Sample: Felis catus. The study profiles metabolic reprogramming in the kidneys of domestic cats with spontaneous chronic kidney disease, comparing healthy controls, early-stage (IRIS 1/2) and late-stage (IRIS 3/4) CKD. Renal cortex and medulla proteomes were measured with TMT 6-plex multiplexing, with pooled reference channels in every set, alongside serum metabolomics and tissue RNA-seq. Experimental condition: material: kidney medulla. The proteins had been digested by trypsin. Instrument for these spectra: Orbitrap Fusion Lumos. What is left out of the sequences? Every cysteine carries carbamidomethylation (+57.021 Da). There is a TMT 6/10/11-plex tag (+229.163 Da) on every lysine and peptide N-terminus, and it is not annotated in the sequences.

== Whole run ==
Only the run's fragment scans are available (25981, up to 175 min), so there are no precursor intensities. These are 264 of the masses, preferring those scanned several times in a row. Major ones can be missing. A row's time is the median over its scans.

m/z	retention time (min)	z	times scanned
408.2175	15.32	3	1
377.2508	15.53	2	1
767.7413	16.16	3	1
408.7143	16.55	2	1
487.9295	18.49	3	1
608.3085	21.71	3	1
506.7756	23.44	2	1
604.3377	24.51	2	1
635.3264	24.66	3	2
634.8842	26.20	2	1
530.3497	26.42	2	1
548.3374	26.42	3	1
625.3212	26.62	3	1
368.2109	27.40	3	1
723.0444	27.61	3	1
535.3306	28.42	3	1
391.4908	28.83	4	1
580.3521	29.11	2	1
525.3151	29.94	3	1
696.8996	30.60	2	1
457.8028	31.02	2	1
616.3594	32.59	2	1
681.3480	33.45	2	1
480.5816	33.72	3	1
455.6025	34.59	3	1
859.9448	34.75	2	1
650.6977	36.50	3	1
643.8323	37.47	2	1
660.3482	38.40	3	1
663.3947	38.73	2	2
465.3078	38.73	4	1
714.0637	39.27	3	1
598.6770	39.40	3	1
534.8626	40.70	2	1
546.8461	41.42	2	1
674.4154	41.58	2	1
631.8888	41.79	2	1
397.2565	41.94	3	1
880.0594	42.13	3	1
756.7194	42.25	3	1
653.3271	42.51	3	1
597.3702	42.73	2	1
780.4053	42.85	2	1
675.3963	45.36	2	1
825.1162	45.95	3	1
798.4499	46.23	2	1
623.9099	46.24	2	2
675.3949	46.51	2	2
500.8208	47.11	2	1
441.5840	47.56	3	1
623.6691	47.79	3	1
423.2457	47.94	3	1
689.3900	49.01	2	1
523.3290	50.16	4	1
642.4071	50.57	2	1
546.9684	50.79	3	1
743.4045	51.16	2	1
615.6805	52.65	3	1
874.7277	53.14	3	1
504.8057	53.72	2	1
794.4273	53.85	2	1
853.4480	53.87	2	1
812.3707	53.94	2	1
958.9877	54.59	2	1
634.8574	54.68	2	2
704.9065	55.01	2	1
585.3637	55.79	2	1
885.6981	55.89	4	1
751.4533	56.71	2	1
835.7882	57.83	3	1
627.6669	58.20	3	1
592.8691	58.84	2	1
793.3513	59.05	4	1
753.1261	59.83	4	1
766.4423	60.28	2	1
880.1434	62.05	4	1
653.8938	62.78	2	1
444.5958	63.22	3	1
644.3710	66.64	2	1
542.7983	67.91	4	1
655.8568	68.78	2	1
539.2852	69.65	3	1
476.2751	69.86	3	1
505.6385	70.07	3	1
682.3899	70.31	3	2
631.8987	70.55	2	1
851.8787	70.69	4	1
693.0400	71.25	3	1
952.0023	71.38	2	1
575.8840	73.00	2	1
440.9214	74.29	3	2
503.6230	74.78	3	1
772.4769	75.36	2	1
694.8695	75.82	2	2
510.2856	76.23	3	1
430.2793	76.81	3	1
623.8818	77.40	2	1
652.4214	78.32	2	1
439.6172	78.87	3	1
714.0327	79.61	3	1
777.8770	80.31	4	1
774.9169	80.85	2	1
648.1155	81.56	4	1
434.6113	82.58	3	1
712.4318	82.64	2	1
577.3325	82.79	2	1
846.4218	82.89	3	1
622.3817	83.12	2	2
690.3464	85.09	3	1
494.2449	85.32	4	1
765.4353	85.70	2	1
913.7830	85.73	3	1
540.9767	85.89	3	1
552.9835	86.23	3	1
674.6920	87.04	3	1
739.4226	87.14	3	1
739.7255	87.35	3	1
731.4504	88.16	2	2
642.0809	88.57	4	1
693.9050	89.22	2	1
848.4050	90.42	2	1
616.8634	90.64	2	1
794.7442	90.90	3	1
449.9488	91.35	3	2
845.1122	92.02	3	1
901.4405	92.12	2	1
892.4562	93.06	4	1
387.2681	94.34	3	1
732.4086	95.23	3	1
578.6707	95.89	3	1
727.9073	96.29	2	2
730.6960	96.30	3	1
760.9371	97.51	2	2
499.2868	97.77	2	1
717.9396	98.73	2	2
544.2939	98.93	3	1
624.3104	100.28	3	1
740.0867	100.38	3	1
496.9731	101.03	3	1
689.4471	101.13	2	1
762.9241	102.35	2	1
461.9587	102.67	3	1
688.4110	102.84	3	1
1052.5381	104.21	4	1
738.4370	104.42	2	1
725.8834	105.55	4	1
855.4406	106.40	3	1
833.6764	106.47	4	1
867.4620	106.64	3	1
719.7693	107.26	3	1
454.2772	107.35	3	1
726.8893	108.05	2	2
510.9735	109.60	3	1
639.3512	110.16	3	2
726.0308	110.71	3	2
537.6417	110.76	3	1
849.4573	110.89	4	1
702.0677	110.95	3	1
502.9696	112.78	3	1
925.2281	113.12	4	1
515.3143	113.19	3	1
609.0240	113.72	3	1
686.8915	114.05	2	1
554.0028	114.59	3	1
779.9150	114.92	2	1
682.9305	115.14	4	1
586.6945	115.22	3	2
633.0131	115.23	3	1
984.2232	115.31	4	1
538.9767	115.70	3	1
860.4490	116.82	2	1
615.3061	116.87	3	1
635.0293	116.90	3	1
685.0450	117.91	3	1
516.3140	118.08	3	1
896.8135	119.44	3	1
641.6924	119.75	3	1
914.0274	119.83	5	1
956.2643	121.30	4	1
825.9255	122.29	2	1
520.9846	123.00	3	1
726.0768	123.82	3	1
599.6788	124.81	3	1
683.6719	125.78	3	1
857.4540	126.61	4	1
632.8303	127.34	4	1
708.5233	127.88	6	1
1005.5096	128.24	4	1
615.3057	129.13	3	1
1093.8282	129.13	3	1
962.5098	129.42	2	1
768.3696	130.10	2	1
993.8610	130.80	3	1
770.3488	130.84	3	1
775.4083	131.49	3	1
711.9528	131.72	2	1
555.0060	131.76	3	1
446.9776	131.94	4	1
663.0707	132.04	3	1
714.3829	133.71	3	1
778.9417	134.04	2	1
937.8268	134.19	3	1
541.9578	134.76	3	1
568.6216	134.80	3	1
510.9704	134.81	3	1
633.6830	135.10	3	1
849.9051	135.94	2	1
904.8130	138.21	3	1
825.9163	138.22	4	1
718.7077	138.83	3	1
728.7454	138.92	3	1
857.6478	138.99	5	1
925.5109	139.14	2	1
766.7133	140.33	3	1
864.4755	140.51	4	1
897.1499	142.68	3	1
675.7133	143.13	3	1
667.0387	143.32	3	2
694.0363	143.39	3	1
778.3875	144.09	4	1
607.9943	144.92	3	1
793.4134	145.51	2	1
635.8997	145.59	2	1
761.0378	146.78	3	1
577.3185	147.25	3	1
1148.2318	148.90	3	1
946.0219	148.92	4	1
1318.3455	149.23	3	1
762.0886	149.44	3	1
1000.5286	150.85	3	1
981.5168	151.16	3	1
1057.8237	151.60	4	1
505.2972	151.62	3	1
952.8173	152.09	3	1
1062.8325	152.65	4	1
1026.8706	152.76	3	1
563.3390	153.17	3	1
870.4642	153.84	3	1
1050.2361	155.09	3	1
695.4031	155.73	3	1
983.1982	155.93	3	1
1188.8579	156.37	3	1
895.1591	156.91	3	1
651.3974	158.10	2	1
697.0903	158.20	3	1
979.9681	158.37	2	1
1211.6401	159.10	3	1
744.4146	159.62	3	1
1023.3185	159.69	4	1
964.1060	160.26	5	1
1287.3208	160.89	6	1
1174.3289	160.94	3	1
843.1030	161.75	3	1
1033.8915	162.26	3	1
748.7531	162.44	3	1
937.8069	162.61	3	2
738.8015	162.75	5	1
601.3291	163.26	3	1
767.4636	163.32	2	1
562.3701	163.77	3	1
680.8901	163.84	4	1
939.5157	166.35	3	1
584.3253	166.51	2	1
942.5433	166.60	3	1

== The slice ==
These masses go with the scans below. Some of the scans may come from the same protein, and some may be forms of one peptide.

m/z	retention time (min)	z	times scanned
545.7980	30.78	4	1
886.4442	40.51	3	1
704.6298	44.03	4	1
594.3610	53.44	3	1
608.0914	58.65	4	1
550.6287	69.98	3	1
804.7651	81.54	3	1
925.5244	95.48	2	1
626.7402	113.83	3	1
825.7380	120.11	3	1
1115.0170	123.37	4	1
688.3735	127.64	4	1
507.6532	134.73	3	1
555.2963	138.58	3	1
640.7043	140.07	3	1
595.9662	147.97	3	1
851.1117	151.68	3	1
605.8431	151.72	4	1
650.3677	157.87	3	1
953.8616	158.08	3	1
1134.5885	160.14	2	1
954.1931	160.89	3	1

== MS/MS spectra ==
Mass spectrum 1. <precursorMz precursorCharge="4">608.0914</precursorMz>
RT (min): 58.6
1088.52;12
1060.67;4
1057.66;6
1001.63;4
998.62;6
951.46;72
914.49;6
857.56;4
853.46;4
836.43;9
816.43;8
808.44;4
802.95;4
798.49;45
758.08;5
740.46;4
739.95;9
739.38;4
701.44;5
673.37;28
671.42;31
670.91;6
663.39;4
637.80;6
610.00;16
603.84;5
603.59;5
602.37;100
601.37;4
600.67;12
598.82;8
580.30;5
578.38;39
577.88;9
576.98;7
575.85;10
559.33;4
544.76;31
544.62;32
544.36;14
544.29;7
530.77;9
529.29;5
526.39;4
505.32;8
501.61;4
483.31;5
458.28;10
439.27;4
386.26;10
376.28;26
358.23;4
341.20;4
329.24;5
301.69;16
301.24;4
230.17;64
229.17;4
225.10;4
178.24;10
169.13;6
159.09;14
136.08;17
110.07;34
Candidate peptides:
- VETNYDHWKPVPEK | 99%
Source protein: N-acylethanolamine-hydrolyzing acid amidase (NAAA, A0ABI7X3P4)
Peaks accounted for:
ion	m/z
y1	376.28
y2	505.32
y3	602.37
y3^2	301.69
y4	701.44
y5	798.49
y6^2	578.38
y7^2	671.42
y8^2	739.95
b1	329.24
b2	458.28
b3	559.33
b4	673.37
b5	836.43
b6	951.46
b7	1088.52
b7^2	544.76
b8^2	637.80
b9^2	816.43
b9^3	544.62
b10^3	576.98
b11^2	914.49
b11^3	610.00
a1	301.24
a5	808.44
parent-H2O^4	603.59
WKPV internal	740.46
immonium H	110.07
immonium Y	136.08
immonium W	159.09
tag ion	230.17
parent-H2O^4+i	603.84

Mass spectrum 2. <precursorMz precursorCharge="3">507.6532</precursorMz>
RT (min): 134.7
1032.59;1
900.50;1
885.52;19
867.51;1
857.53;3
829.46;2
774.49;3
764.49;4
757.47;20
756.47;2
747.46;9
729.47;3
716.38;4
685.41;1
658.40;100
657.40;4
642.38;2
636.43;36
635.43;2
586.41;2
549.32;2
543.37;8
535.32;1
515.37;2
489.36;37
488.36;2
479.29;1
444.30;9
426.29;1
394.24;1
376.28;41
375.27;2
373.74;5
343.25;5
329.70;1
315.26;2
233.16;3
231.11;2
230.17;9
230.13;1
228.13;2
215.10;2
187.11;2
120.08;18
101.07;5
Candidate peptides:
- LTVDVQFLK | 99%
Source protein: N-acylethanolamine-hydrolyzing acid amidase (NAAA, A0ABI7X3P4)
Peaks accounted for:
ion	m/z
y1	376.28
y2	489.36
y3	636.43
y4	764.49
b1	343.25
b2	444.30
b3	543.37
b4	658.40
b5	757.47
b6	885.52
b7	1032.59
y4-NH3	747.46
b2-H2O	426.29
b6-H2O	867.51
a1	315.26
a3	515.37
a5	729.47
a6	857.53
VD-CO internal	187.11
VD internal	215.10
VQ internal	228.13
immonium Q	101.07
immonium F	120.08
tag ion	230.17

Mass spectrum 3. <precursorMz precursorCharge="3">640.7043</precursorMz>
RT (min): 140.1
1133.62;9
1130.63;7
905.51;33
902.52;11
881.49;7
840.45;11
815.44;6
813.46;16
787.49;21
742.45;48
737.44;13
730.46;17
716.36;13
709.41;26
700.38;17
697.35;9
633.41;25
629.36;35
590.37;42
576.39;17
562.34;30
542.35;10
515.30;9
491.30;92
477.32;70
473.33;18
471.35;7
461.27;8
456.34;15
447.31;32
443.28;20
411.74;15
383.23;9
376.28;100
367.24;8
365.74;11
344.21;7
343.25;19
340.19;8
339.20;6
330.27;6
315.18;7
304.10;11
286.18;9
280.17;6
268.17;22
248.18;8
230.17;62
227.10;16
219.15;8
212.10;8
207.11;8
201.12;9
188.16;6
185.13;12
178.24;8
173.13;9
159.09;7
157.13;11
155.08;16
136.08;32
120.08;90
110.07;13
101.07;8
Candidate peptides:
- NVWIYLDGPGVTK | 99%
Source protein: Transglutaminase-like domain-containing protein (F13A1, A0ABI7ZRT8)
Peaks accounted for:
ion	m/z
y1	376.28
y2	477.32
y3	576.39
y4	633.41
y5	730.46
y5^2	365.74
y6	787.49
y7	902.52
b1	344.21
b2	443.28
b3	629.36
b4	742.45
b5	905.51
b7	1133.62
GPG internal	212.10
immonium Y	136.08
immonium W	159.09
tag ion	230.17

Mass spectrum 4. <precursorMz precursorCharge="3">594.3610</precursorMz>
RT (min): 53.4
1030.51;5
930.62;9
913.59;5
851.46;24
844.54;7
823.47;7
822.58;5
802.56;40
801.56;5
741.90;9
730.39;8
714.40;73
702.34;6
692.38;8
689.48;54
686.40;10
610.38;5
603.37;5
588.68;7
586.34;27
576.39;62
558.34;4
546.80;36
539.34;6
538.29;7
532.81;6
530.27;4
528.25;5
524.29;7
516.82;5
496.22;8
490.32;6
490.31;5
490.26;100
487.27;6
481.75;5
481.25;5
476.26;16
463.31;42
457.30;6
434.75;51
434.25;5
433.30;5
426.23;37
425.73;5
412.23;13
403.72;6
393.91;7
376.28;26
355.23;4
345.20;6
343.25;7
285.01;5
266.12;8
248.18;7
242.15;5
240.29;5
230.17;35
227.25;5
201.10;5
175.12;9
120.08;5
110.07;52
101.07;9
Candidate peptides:
- LNEQHQLILSK | 99%
Source protein: Arf-GAP domain-containing protein (SMAP1, A0ABI7XU89)
Peaks accounted for:
ion	m/z
y1	376.28
y2	463.31
y3	576.39
y4	689.48
y5	802.56
y6	930.62
b1	343.25
b2	457.30
b3	586.34
b4	714.40
b5	851.46
b5^2	426.23
b6^2	490.26
b7^2	546.80
y6-NH3	913.59
b6-H2O^2	481.25
b6-NH3^2	481.75
b7-NH3^2	538.29
a3	558.34
a4	686.40
a5	823.47
parent-NH3^3	588.68
QL internal	242.15
QH internal	266.12
QLI internal	355.23
immonium Q	101.07
immonium H	110.07
tag ion	230.17

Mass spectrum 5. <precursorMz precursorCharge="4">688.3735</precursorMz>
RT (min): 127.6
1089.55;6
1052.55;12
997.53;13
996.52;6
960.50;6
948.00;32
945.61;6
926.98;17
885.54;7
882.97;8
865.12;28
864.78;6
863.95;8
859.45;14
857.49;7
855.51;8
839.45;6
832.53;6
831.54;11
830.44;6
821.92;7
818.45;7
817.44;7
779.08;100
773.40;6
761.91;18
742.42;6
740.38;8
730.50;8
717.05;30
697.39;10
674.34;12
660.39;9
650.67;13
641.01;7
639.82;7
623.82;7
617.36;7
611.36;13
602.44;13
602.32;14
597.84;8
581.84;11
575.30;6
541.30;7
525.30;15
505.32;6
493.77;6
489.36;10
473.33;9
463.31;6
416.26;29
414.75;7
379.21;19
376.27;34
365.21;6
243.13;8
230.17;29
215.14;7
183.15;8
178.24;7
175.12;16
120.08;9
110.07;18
Candidate peptides:
- GEAGGRVPAGLAQELERLDADLQR | 99%
Source protein: Multimerin 2 (MMRN2, A0ABI7WMI4)
Peaks accounted for:
ion	m/z
y1	175.12
y3	416.26
y5	602.32
y7	830.44
y8^2	493.77
y15^2	863.95
y17^2	948.00
y18^2	997.53
b6^2	379.21
b10^2	541.30
b11^2	597.84
b13^2	697.39
b14^2	761.91
b15^2	818.45
b16^2	882.97
b17^3	641.01
b19^3	717.05
b21^3	779.08
b23^3	859.45
b6-NH3	740.38
b7-NH3	839.45
EL-CO internal	215.14
EL internal	243.13
tag ion	230.17

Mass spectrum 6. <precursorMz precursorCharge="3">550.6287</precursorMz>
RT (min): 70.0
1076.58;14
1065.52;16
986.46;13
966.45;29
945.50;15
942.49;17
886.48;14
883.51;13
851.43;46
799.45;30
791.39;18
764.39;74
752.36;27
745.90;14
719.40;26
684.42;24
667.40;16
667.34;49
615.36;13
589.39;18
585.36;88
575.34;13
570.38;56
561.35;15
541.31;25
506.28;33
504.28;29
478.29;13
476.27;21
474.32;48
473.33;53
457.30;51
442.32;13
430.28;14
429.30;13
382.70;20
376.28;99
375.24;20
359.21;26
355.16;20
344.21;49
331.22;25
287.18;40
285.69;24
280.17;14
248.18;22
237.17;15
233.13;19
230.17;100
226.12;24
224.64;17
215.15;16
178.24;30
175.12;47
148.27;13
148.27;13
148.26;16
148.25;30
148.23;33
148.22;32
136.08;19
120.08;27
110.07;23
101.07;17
Candidate peptides:
- NIQVDSPYEISR | 99%
Source protein: Dolichyl-diphosphooligosaccharide--protein glycosyltransferase subunit 1 (RPN1, A0ABI7X082)
Peaks accounted for:
ion	m/z
y1	175.12
y3	375.24
y4	504.28
y5	667.34
y6	764.39
y6^2	382.70
y7	851.43
y8	966.45
y9	1065.52
b1	344.21
b2	457.30
b3	585.36
b4	684.42
b5	799.45
b6	886.48
b4-NH3	667.40
a2	429.30
immonium Q	101.07
immonium Y	136.08
tag ion	230.17

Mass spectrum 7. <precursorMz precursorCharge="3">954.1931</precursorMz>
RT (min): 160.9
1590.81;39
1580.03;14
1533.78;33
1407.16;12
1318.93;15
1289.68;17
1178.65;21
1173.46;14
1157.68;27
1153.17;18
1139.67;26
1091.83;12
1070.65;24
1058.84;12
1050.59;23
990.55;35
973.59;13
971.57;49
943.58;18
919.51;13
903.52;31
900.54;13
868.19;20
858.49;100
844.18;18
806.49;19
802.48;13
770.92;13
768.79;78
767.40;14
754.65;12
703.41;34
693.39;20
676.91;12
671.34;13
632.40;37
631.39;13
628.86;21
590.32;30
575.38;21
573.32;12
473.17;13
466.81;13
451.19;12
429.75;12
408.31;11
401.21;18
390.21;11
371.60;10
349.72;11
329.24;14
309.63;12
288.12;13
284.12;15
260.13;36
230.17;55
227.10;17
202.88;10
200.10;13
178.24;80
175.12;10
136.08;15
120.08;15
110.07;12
Candidate peptides:
- VVFGPELVSLGPEEQFTVLSLSAGR | 99%
Source protein: Major vault protein (MVP, A0ABI7ZBV4)
Peaks accounted for:
ion	m/z
y1	175.12
y4	390.21
y6	590.32
y7	703.41
y8	802.48
y9	903.52
y10	1050.59
y11	1178.65
y14	1533.78
y14^2	767.40
y15	1590.81
b1	329.24
b3	575.38
b4	632.40
b6	858.49
b7	971.57
b8	1070.65
b9	1157.68
y12-H2O	1289.68
b9-H2O	1139.67
a7	943.58
PE internal	227.10
GPE internal	284.12
immonium F	120.08
tag ion	230.17

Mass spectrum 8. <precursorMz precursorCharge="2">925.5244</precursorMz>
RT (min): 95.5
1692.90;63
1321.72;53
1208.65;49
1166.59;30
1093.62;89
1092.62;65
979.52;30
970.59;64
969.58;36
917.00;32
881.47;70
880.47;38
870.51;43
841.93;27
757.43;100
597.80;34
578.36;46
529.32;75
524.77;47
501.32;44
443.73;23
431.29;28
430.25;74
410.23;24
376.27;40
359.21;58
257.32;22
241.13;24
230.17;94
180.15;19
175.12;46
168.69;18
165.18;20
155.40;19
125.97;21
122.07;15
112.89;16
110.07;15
Candidate peptides:
- EAVLDIVPTEIHQR with an M+1 precursor | 99%
Source protein: Fructose-1,6-bisphosphatase 1 (FBP1, A0ABI7WF20)
Peaks accounted for:
ion	m/z
y1	175.12
y7	880.47
y8	979.52
y9	1092.62
b1	359.21
b2	430.25
b3	529.32
b5	757.43
b6	870.51
b7	969.58
a3	501.32
immonium H	110.07
tag ion	230.17
y7+i	881.47
b7+i	970.59
y9+i	1093.62

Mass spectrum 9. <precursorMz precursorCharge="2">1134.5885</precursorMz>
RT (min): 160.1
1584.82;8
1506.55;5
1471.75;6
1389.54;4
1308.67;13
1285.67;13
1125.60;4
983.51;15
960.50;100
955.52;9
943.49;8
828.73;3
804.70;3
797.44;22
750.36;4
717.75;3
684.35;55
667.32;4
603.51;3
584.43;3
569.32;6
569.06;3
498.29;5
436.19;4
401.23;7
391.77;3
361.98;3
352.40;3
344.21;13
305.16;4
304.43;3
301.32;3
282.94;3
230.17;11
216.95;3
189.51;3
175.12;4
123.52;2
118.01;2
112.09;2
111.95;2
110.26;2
Candidate peptides:
- NGPADIWPLDPLNGAWFR | 99%
Source protein: N-acylethanolamine-hydrolyzing acid amidase (NAAA, A0ABI7X3P4)
Peaks accounted for:
ion	m/z
y1	175.12
y6	750.36
y8	960.50
y11	1285.67
y12	1471.75
y13	1584.82
b1	344.21
b2	401.23
b3	498.29
b4	569.32
b5	684.35
b6	797.44
b7	983.51
b10	1308.67
y2-NH3	305.16
y8-NH3	943.49
b5-NH3	667.32
a7	955.52
immonium R-NH3	112.09
tag ion	230.17

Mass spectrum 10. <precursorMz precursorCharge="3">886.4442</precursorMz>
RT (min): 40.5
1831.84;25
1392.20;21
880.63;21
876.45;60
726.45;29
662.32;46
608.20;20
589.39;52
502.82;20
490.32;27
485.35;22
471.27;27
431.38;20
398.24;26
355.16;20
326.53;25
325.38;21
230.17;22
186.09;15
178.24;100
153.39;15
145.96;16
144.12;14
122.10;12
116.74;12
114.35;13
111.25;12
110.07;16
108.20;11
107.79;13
Candidate peptides:
- FLVHSQQPCPQETPDCQK | 90%
Source protein: Multimerin 2 (MMRN2, A0ABI7WMI4)
Peaks accounted for:
ion	m/z
y5	876.45
b2	490.32
b3	589.39
b4	726.45
b6^2	471.27
b5-H2O^2	398.24
PQE internal	355.16
immonium H	110.07
tag ion	230.17

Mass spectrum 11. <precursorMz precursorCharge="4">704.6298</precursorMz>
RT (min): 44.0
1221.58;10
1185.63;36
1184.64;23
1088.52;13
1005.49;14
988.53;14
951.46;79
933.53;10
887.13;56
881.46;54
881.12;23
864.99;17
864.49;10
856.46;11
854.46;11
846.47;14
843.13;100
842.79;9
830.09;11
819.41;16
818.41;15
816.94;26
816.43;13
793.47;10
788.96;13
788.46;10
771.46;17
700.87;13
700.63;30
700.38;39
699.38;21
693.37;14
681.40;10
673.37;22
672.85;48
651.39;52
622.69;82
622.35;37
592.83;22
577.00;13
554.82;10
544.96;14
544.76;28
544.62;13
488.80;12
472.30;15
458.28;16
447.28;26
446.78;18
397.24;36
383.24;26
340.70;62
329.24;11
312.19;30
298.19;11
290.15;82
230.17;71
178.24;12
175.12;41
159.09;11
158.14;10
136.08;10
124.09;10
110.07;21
Against scan 1, the neutral mass is about 386.15 Da heavier. Shared peaks include scan 1's b1, b2, b4, b6, b7, b7^2, b9^2 and b9^3. Moved by the same mass, divided by the ion's charge: that scan's y3 to 988.53 (y6 here), y5 to 1184.64 (y8 here), y6^2 to 771.46 (y9^2 here), y7^2 to 864.49 (y10^2 here).
Candidate peptides:
- VETNYDHWKPVPEKDDR | 99%
Source protein: N-acylethanolamine-hydrolyzing acid amidase (NAAA, A0ABI7X3P4)
Peaks accounted for:
ion	m/z
y1	175.12
y2	290.15
y6	988.53
y8	1184.64
y8^2	592.83
y9^2	771.46
y10^2	864.49
y11^3	622.35
b1	329.24
b2	458.28
b4	673.37
b6	951.46
b7	1088.52
b7^2	544.76
b9^2	816.43
b9^3	544.62
b15^3	842.79
b16^3	881.12
b5-NH3	819.41
parent-NH3^4	700.38
HWK internal	681.40
immonium H	110.07
immonium Y	136.08
immonium W	159.09
tag ion	230.17
b9^3+i	544.96
y11^3+i	622.69
parent-NH3^4+i	700.63
parent-NH3^4+2i	700.87
b9^2+i	816.94
y10^2+i	864.99
b16^3+i	881.46

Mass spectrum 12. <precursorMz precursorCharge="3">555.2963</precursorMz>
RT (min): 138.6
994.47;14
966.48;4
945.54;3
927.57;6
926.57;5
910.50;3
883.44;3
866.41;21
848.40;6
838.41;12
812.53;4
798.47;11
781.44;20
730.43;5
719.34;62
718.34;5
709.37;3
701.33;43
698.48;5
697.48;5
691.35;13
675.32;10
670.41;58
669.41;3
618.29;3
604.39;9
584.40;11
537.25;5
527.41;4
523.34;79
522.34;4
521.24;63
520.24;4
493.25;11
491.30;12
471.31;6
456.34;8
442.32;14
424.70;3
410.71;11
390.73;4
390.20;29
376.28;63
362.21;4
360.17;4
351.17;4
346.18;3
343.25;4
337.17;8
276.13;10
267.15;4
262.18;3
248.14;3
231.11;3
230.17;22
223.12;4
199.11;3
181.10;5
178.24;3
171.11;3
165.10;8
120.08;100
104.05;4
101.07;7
Candidate peptides: no confident match

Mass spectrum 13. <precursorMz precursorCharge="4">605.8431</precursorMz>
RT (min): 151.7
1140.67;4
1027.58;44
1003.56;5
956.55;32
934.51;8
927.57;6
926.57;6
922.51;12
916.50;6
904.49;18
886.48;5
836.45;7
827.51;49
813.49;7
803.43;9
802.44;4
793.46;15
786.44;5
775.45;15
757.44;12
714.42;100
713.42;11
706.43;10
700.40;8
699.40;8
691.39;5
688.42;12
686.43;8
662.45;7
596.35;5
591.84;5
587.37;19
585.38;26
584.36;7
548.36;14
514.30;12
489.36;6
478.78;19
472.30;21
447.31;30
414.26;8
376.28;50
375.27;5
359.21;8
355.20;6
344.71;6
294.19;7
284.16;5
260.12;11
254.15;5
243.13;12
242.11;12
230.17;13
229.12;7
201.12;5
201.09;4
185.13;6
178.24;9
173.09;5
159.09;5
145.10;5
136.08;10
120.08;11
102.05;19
Candidate peptides:
- ELLELEALSTAVESTGTAK | 99%
Source protein: Major vault protein (MVP, A0ABI7ZBV4)
Peaks accounted for:
ion	m/z
y1	376.28
y2	447.31
y3	548.36
y5	706.43
y6	793.46
y7	922.51
b1	359.21
b2	472.30
b3	585.38
b4	714.42
b5	827.51
b6	956.55
b7	1027.58
b8	1140.67
y4-H2O	587.37
y4-H2O^2	294.19
y5-H2O	688.42
y5-H2O^2	344.71
y6-H2O	775.45
y7-H2O	904.49
y8-H2O	1003.56
a4	686.43
TA-CO internal	145.10
TA internal	173.09
AL internal	185.13
EA internal	201.09
LS internal	201.12
VE internal	229.12
STA-H2O internal	242.11
LE internal	243.13
STA internal	260.12
immonium E	102.05
tag ion	230.17

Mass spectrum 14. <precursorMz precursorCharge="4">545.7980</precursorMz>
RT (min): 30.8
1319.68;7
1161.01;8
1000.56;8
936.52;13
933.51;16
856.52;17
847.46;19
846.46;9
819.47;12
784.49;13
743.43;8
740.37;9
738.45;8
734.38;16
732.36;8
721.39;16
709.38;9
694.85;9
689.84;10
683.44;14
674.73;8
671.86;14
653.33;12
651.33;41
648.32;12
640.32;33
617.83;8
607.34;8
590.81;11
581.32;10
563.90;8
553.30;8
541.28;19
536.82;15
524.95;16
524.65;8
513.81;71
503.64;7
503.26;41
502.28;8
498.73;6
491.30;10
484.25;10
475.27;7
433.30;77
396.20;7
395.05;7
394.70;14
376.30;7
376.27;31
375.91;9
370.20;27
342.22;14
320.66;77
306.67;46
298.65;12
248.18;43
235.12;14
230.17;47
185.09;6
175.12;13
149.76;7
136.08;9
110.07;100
Candidate peptides:
- DGTHVVENVDTTHIGK | 99%
Source protein: Transglutaminase-like domain-containing protein (F13A1, A0ABI7ZRT8)
Peaks accounted for:
ion	m/z
y1	376.27
y2	433.30
y4	683.44
y4^2	342.22
y5	784.49
y7	1000.56
y9^2	607.34
y10^2	671.86
y11^2	721.39
b3	503.26
b4	640.32
b4^2	320.66
b5^2	370.20
b7^2	484.25
b8^2	541.28
b9^2	590.81
b10^2	648.32
b11-H2O^2	689.84
b12-H2O^2	740.37
a3	475.27
immonium H	110.07
tag ion	230.17

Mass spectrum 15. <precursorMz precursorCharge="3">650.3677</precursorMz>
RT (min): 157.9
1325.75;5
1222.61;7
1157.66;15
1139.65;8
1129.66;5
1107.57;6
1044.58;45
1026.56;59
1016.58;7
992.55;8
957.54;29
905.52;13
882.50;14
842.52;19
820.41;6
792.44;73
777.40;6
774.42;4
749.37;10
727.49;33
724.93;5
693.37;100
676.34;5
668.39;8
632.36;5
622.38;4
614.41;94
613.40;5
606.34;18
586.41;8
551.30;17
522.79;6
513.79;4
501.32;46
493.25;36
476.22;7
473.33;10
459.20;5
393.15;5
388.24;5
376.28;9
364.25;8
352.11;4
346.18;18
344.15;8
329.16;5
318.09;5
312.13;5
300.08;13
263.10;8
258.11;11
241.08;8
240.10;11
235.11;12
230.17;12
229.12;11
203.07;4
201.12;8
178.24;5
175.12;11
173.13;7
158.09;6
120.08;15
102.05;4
Candidate peptides:
- TGLLLDDSLVSLFGNR | 99%
Source protein: Peroxiredoxin-5 (A0ABI7YRC6)
Peaks accounted for:
ion	m/z
y1	175.12
y3	346.18
y4	493.25
y5	606.34
y6	693.37
y7	792.44
y8	905.52
y9	992.55
y10	1107.57
y11	1222.61
b2	388.24
b3	501.32
b4	614.41
b5	727.49
b6	842.52
b7	957.54
b8	1044.58
b9	1157.66
y1-NH3	158.09
y3-NH3	329.16
y4-NH3	476.22
y6-NH3	676.34
y7-H2O	774.42
b8-H2O	1026.56
b9-H2O	1139.65
b11-H2O	1325.75
a3	473.33
a4	586.41
a8	1016.58
SL-CO internal	173.13
SL internal	201.12
DS internal	203.07
LD internal	229.12
DDS-H2O internal	300.08
DDS internal	318.09
LDD internal	344.15
immonium F	120.08
tag ion	230.17

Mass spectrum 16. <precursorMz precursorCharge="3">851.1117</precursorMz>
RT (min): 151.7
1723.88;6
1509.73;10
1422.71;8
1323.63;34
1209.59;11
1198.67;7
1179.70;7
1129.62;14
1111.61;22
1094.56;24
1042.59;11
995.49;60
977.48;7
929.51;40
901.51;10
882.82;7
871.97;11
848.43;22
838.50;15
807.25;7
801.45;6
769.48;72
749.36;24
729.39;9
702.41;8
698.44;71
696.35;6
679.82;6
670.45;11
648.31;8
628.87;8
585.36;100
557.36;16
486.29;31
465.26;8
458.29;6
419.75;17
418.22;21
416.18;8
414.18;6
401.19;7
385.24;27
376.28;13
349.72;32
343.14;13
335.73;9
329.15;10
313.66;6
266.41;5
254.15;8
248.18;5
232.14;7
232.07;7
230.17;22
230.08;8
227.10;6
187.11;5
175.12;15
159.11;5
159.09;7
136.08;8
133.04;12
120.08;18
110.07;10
Candidate peptides:
- GAQVIACLSVNDVFVTTEWGR | 99%
Source protein: Peroxiredoxin-5 (A0ABI7YRC6)
Peaks accounted for:
ion	m/z
y1	175.12
y2	232.14
y3	418.22
y5	648.31
y6	749.36
y7	848.43
y8	995.49
y9	1094.56
y10	1209.59
y11	1323.63
y12	1422.71
y13	1509.73
b3	486.29
b4	585.36
b5	698.44
b6	769.48
b7	929.51
b8	1042.59
b9	1129.62
y3-NH3	401.19
y8-H2O	977.48
b9-H2O	1111.61
a4	557.36
a5	670.45
a7	901.51
SV-CO internal	159.11
SV internal	187.11
ND internal	230.08
AC internal	232.07
VND internal	329.15
SVND internal	416.18
immonium F	120.08
immonium C(cam)	133.04
immonium W	159.09
tag ion	230.17

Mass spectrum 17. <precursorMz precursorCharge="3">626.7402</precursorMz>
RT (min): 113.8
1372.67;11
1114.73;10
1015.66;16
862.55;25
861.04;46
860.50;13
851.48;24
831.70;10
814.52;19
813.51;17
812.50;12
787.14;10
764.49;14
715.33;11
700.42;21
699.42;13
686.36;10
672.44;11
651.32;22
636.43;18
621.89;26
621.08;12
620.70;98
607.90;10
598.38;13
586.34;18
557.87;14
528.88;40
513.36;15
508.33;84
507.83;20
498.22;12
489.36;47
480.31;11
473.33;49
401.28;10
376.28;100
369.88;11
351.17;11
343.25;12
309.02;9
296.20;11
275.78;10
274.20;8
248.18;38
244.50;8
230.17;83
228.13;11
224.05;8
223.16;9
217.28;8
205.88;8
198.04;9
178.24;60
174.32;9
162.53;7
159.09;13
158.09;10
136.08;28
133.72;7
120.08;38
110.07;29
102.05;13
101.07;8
Relative to scan 2, the neutral mass is about 357.26 Da heavier. Recurring here: scan 2's y1, y2, y3 and y4. Moved by the same mass: scan 2's b4 to 1015.66 (b5 here), b5 to 1114.73 (b6 here).
Candidate peptides:
- KLTVDVQFLK | 98%
Source protein: N-acylethanolamine-hydrolyzing acid amidase (NAAA, A0ABI7X3P4)
Peaks accounted for:
ion	m/z
y1	376.28
y2	489.36
y3	636.43
y4	764.49
b3^2	401.28
b5	1015.66
b5^2	508.33
b6	1114.73
b6^2	557.87
b7^2	621.89
immonium Q	101.07
immonium F	120.08
tag ion	230.17

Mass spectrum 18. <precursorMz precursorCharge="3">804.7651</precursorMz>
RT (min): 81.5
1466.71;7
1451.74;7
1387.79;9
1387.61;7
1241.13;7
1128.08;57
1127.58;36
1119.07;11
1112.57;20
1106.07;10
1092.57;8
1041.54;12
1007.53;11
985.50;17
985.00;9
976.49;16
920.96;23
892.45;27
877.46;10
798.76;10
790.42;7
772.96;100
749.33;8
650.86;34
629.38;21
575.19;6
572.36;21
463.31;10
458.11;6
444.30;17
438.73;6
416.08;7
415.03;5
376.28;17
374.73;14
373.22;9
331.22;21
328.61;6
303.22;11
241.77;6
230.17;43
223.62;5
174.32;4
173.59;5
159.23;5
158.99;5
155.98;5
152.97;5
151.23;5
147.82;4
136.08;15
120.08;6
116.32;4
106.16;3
Candidate peptides:
- TIQGPPSSDYIFERESK | 99%
Source protein: Ornithine aminotransferase (OAT, A0ABI7WPF8)
Peaks accounted for:
ion	m/z
y1	376.28
y2	463.31
y4^2	374.73
y8^2	650.86
y13^2	892.45
y14^2	920.96
y15^2	985.00
y16^2	1041.54
b1	331.22
b2	444.30
b3	572.36
b4	629.38
b9	1112.57
y6-NH3	1007.53
y15-NH3^2	976.49
a1	303.22
parent-H2O^3	798.76
immonium F	120.08
immonium Y	136.08
tag ion	230.17
y15^2+i	985.50

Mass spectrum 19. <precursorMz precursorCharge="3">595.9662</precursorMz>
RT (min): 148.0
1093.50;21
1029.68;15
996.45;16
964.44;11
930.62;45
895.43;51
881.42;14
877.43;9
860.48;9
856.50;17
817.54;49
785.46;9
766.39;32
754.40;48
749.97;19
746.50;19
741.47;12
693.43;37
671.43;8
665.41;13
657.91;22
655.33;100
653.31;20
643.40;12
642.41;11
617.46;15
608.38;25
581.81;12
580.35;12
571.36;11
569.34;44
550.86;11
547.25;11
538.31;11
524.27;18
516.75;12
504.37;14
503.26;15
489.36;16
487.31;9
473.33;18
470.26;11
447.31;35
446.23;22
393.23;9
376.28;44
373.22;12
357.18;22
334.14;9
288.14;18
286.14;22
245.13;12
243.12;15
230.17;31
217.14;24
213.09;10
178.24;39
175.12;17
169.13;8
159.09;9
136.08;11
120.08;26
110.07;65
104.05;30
Candidate peptides:
- YFDVHELEAMFR | 99%
Source protein: SH3 domain-containing protein (MIA3, A0ABI7W3I9)
Peaks accounted for:
ion	m/z
y1	175.12
y4	524.27
y5	653.31
y6	766.39
y7	895.43
y8^2	516.75
b1	393.23
b3	655.33
b4	754.40
b5^2	446.23
y7-H2O	877.43
immonium M	104.05
immonium H	110.07
immonium F	120.08
immonium Y	136.08
tag ion	230.17

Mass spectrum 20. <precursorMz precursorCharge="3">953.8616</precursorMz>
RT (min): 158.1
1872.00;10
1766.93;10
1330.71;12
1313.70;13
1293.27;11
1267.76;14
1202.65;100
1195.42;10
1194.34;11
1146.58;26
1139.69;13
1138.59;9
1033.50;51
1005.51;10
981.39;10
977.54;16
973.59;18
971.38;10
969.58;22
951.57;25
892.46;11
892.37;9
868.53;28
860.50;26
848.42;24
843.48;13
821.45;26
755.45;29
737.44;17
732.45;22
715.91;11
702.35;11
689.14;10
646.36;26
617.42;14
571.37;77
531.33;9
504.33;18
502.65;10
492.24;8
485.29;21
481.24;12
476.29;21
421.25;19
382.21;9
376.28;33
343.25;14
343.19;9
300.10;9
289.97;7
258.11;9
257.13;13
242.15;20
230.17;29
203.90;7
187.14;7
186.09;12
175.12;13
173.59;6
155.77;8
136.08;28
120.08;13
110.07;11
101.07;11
Candidate peptides:
- LLDPSITLGQYVQPQGVSVVDFVR | 99%
Source protein: Elongation factor Ts, mitochondrial (TSFM, A0ABI7X906)
Peaks accounted for:
ion	m/z
y1	175.12
y3	421.25
y7	821.45
y9	977.54
y11	1202.65
y12	1330.71
b1	343.25
b3	571.37
b5	755.45
b6	868.53
b7	969.58
b9	1139.69
b10	1267.76
y12-NH3	1313.70
b5-H2O	737.44
b7-H2O	951.57
GQ internal	186.09
PQGV internal	382.21
immonium Q	101.07
immonium F	120.08
immonium Y	136.08
tag ion	230.17

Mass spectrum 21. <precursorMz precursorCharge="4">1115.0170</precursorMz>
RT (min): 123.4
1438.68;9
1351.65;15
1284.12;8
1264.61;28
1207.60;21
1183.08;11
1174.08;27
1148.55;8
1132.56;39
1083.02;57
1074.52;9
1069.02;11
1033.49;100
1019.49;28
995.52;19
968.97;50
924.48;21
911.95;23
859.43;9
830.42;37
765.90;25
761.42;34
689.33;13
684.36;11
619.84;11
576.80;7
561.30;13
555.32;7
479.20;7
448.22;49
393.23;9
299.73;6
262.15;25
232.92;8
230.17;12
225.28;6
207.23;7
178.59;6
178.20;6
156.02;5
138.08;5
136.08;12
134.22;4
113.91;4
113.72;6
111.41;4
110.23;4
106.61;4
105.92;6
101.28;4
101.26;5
Candidate peptides:
- YTNSGKEEYEYNEVVTYSCDQSSGPDAYSLIGESR with an M+1 precursor | 99%
Source protein: Membrane cofactor protein (LOC102899273, A0ABI7W837)
Peaks accounted for:
ion	m/z
y2	262.15
y4	448.22
y5	561.30
y7	761.42
y8	924.48
y9	995.52
y11	1207.60
y12	1264.61
y13	1351.65
y14	1438.68
b1	393.23
b6^2	555.32
b7^2	619.84
b8^2	684.36
b9^2	765.90
b10^2	830.42
b11^2	911.95
b12^2	968.97
b13^2	1033.49
b14^2	1083.02
b15^2	1132.56
b16^2	1183.08
b14-NH3^2	1074.52
b16-H2O^2	1174.08
immonium Y	136.08
tag ion	230.17

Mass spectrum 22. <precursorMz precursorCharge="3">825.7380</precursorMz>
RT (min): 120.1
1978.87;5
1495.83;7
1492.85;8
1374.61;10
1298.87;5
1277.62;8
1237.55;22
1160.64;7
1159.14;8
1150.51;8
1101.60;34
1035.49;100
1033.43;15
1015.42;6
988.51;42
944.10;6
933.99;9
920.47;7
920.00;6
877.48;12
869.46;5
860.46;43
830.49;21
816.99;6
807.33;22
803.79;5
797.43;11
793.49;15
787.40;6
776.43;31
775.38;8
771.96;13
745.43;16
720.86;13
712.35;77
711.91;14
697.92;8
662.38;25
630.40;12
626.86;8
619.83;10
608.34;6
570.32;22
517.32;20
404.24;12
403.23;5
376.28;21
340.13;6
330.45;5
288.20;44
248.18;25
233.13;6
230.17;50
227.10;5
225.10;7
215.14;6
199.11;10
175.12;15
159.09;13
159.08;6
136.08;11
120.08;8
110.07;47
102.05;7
Candidate peptides:
- SSILDDQLHSDPYWGEDLR | 99%
Source protein: SUN domain-containing protein (SUN2, A0ABI7YQ98)
Peaks accounted for:
ion	m/z
y1	175.12
y2	288.20
y3	403.23
y6	775.38
y8	1035.49
y9	1150.51
y10	1237.55
y11	1374.61
b2	404.24
b3	517.32
b4	630.40
b5	745.43
b6	860.46
b7	988.51
b8	1101.60
b9^2	619.83
b11^2	720.86
b11-NH3^2	712.35
HS internal	225.10
HSD internal	340.13
immonium E	102.05
immonium H	110.07
immonium Y	136.08
immonium W	159.09
tag ion	230.17

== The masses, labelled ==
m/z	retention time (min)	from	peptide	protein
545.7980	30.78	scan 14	DGTHVVENVDTTHIGK	F13A1
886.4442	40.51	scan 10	FLVHSQQPCPQETPDCQK	MMRN2
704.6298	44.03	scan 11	VETNYDHWKPVPEKDDR	NAAA
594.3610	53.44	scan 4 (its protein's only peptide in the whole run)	LNEQHQLILSK	SMAP1 (rests on one peptide)
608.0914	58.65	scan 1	VETNYDHWKPVPEK	NAAA
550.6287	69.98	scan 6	NIQVDSPYEISR	RPN1
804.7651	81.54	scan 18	TIQGPPSSDYIFERESK	OAT
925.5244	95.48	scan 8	EAVLDIVPTEIHQR with an M+1 precursor	FBP1
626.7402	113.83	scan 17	KLTVDVQFLK	NAAA
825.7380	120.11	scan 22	SSILDDQLHSDPYWGEDLR	SUN2
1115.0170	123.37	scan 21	YTNSGKEEYEYNEVVTYSCDQSSGPDAYSLIGESR with an M+1 precursor	Membrane cofactor protein (A0ABI7W837)
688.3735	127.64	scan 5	GEAGGRVPAGLAQELERLDADLQR	MMRN2
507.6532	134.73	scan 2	LTVDVQFLK	NAAA
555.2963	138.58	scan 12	unknown	-
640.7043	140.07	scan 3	NVWIYLDGPGVTK	F13A1
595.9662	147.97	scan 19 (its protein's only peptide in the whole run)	YFDVHELEAMFR	MIA3 (rests on one peptide)
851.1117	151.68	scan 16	GAQVIACLSVNDVFVTTEWGR	Peroxiredoxin-5 (A0ABI7YRC6)
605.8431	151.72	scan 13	ELLELEALSTAVESTGTAK	MVP
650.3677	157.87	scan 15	TGLLLDDSLVSLFGNR	Peroxiredoxin-5 (A0ABI7YRC6)
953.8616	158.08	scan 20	LLDPSITLGQYVQPQGVSVVDFVR	TSFM
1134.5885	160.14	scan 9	NGPADIWPLDPLNGAWFR	NAAA
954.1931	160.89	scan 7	VVFGPELVSLGPEEQFTVLSLSAGR	MVP

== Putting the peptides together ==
- Scans 1, 2, 9, 11 and 17: 5 peptides of N-acylethanolamine-hydrolyzing acid amidase (NAAA, A0ABI7X3P4). These scans cover residues 153-162 and 265-299 of its 357 residues.
- Scans 3 and 14: 2 peptides of Transglutaminase-like domain-containing protein (F13A1, A0ABI7ZRT8). These scans cover residues 448-463 and 663-675 of its 732 residues.
- Scans 5 and 10: 2 peptides of Multimerin 2 (MMRN2, A0ABI7WMI4). These scans cover residues 77-94 and 668-691 of its 921 residues.
- Scans 7 and 13: 2 peptides of Major vault protein (MVP, A0ABI7ZBV4). These scans cover residues 480-504 and 705-723 of its 890 residues.
- Scans 15 and 16: 2 peptides of Peroxiredoxin-5 (A0ABI7YRC6). These scans cover residues 65-85 and 107-122 of its 160 residues.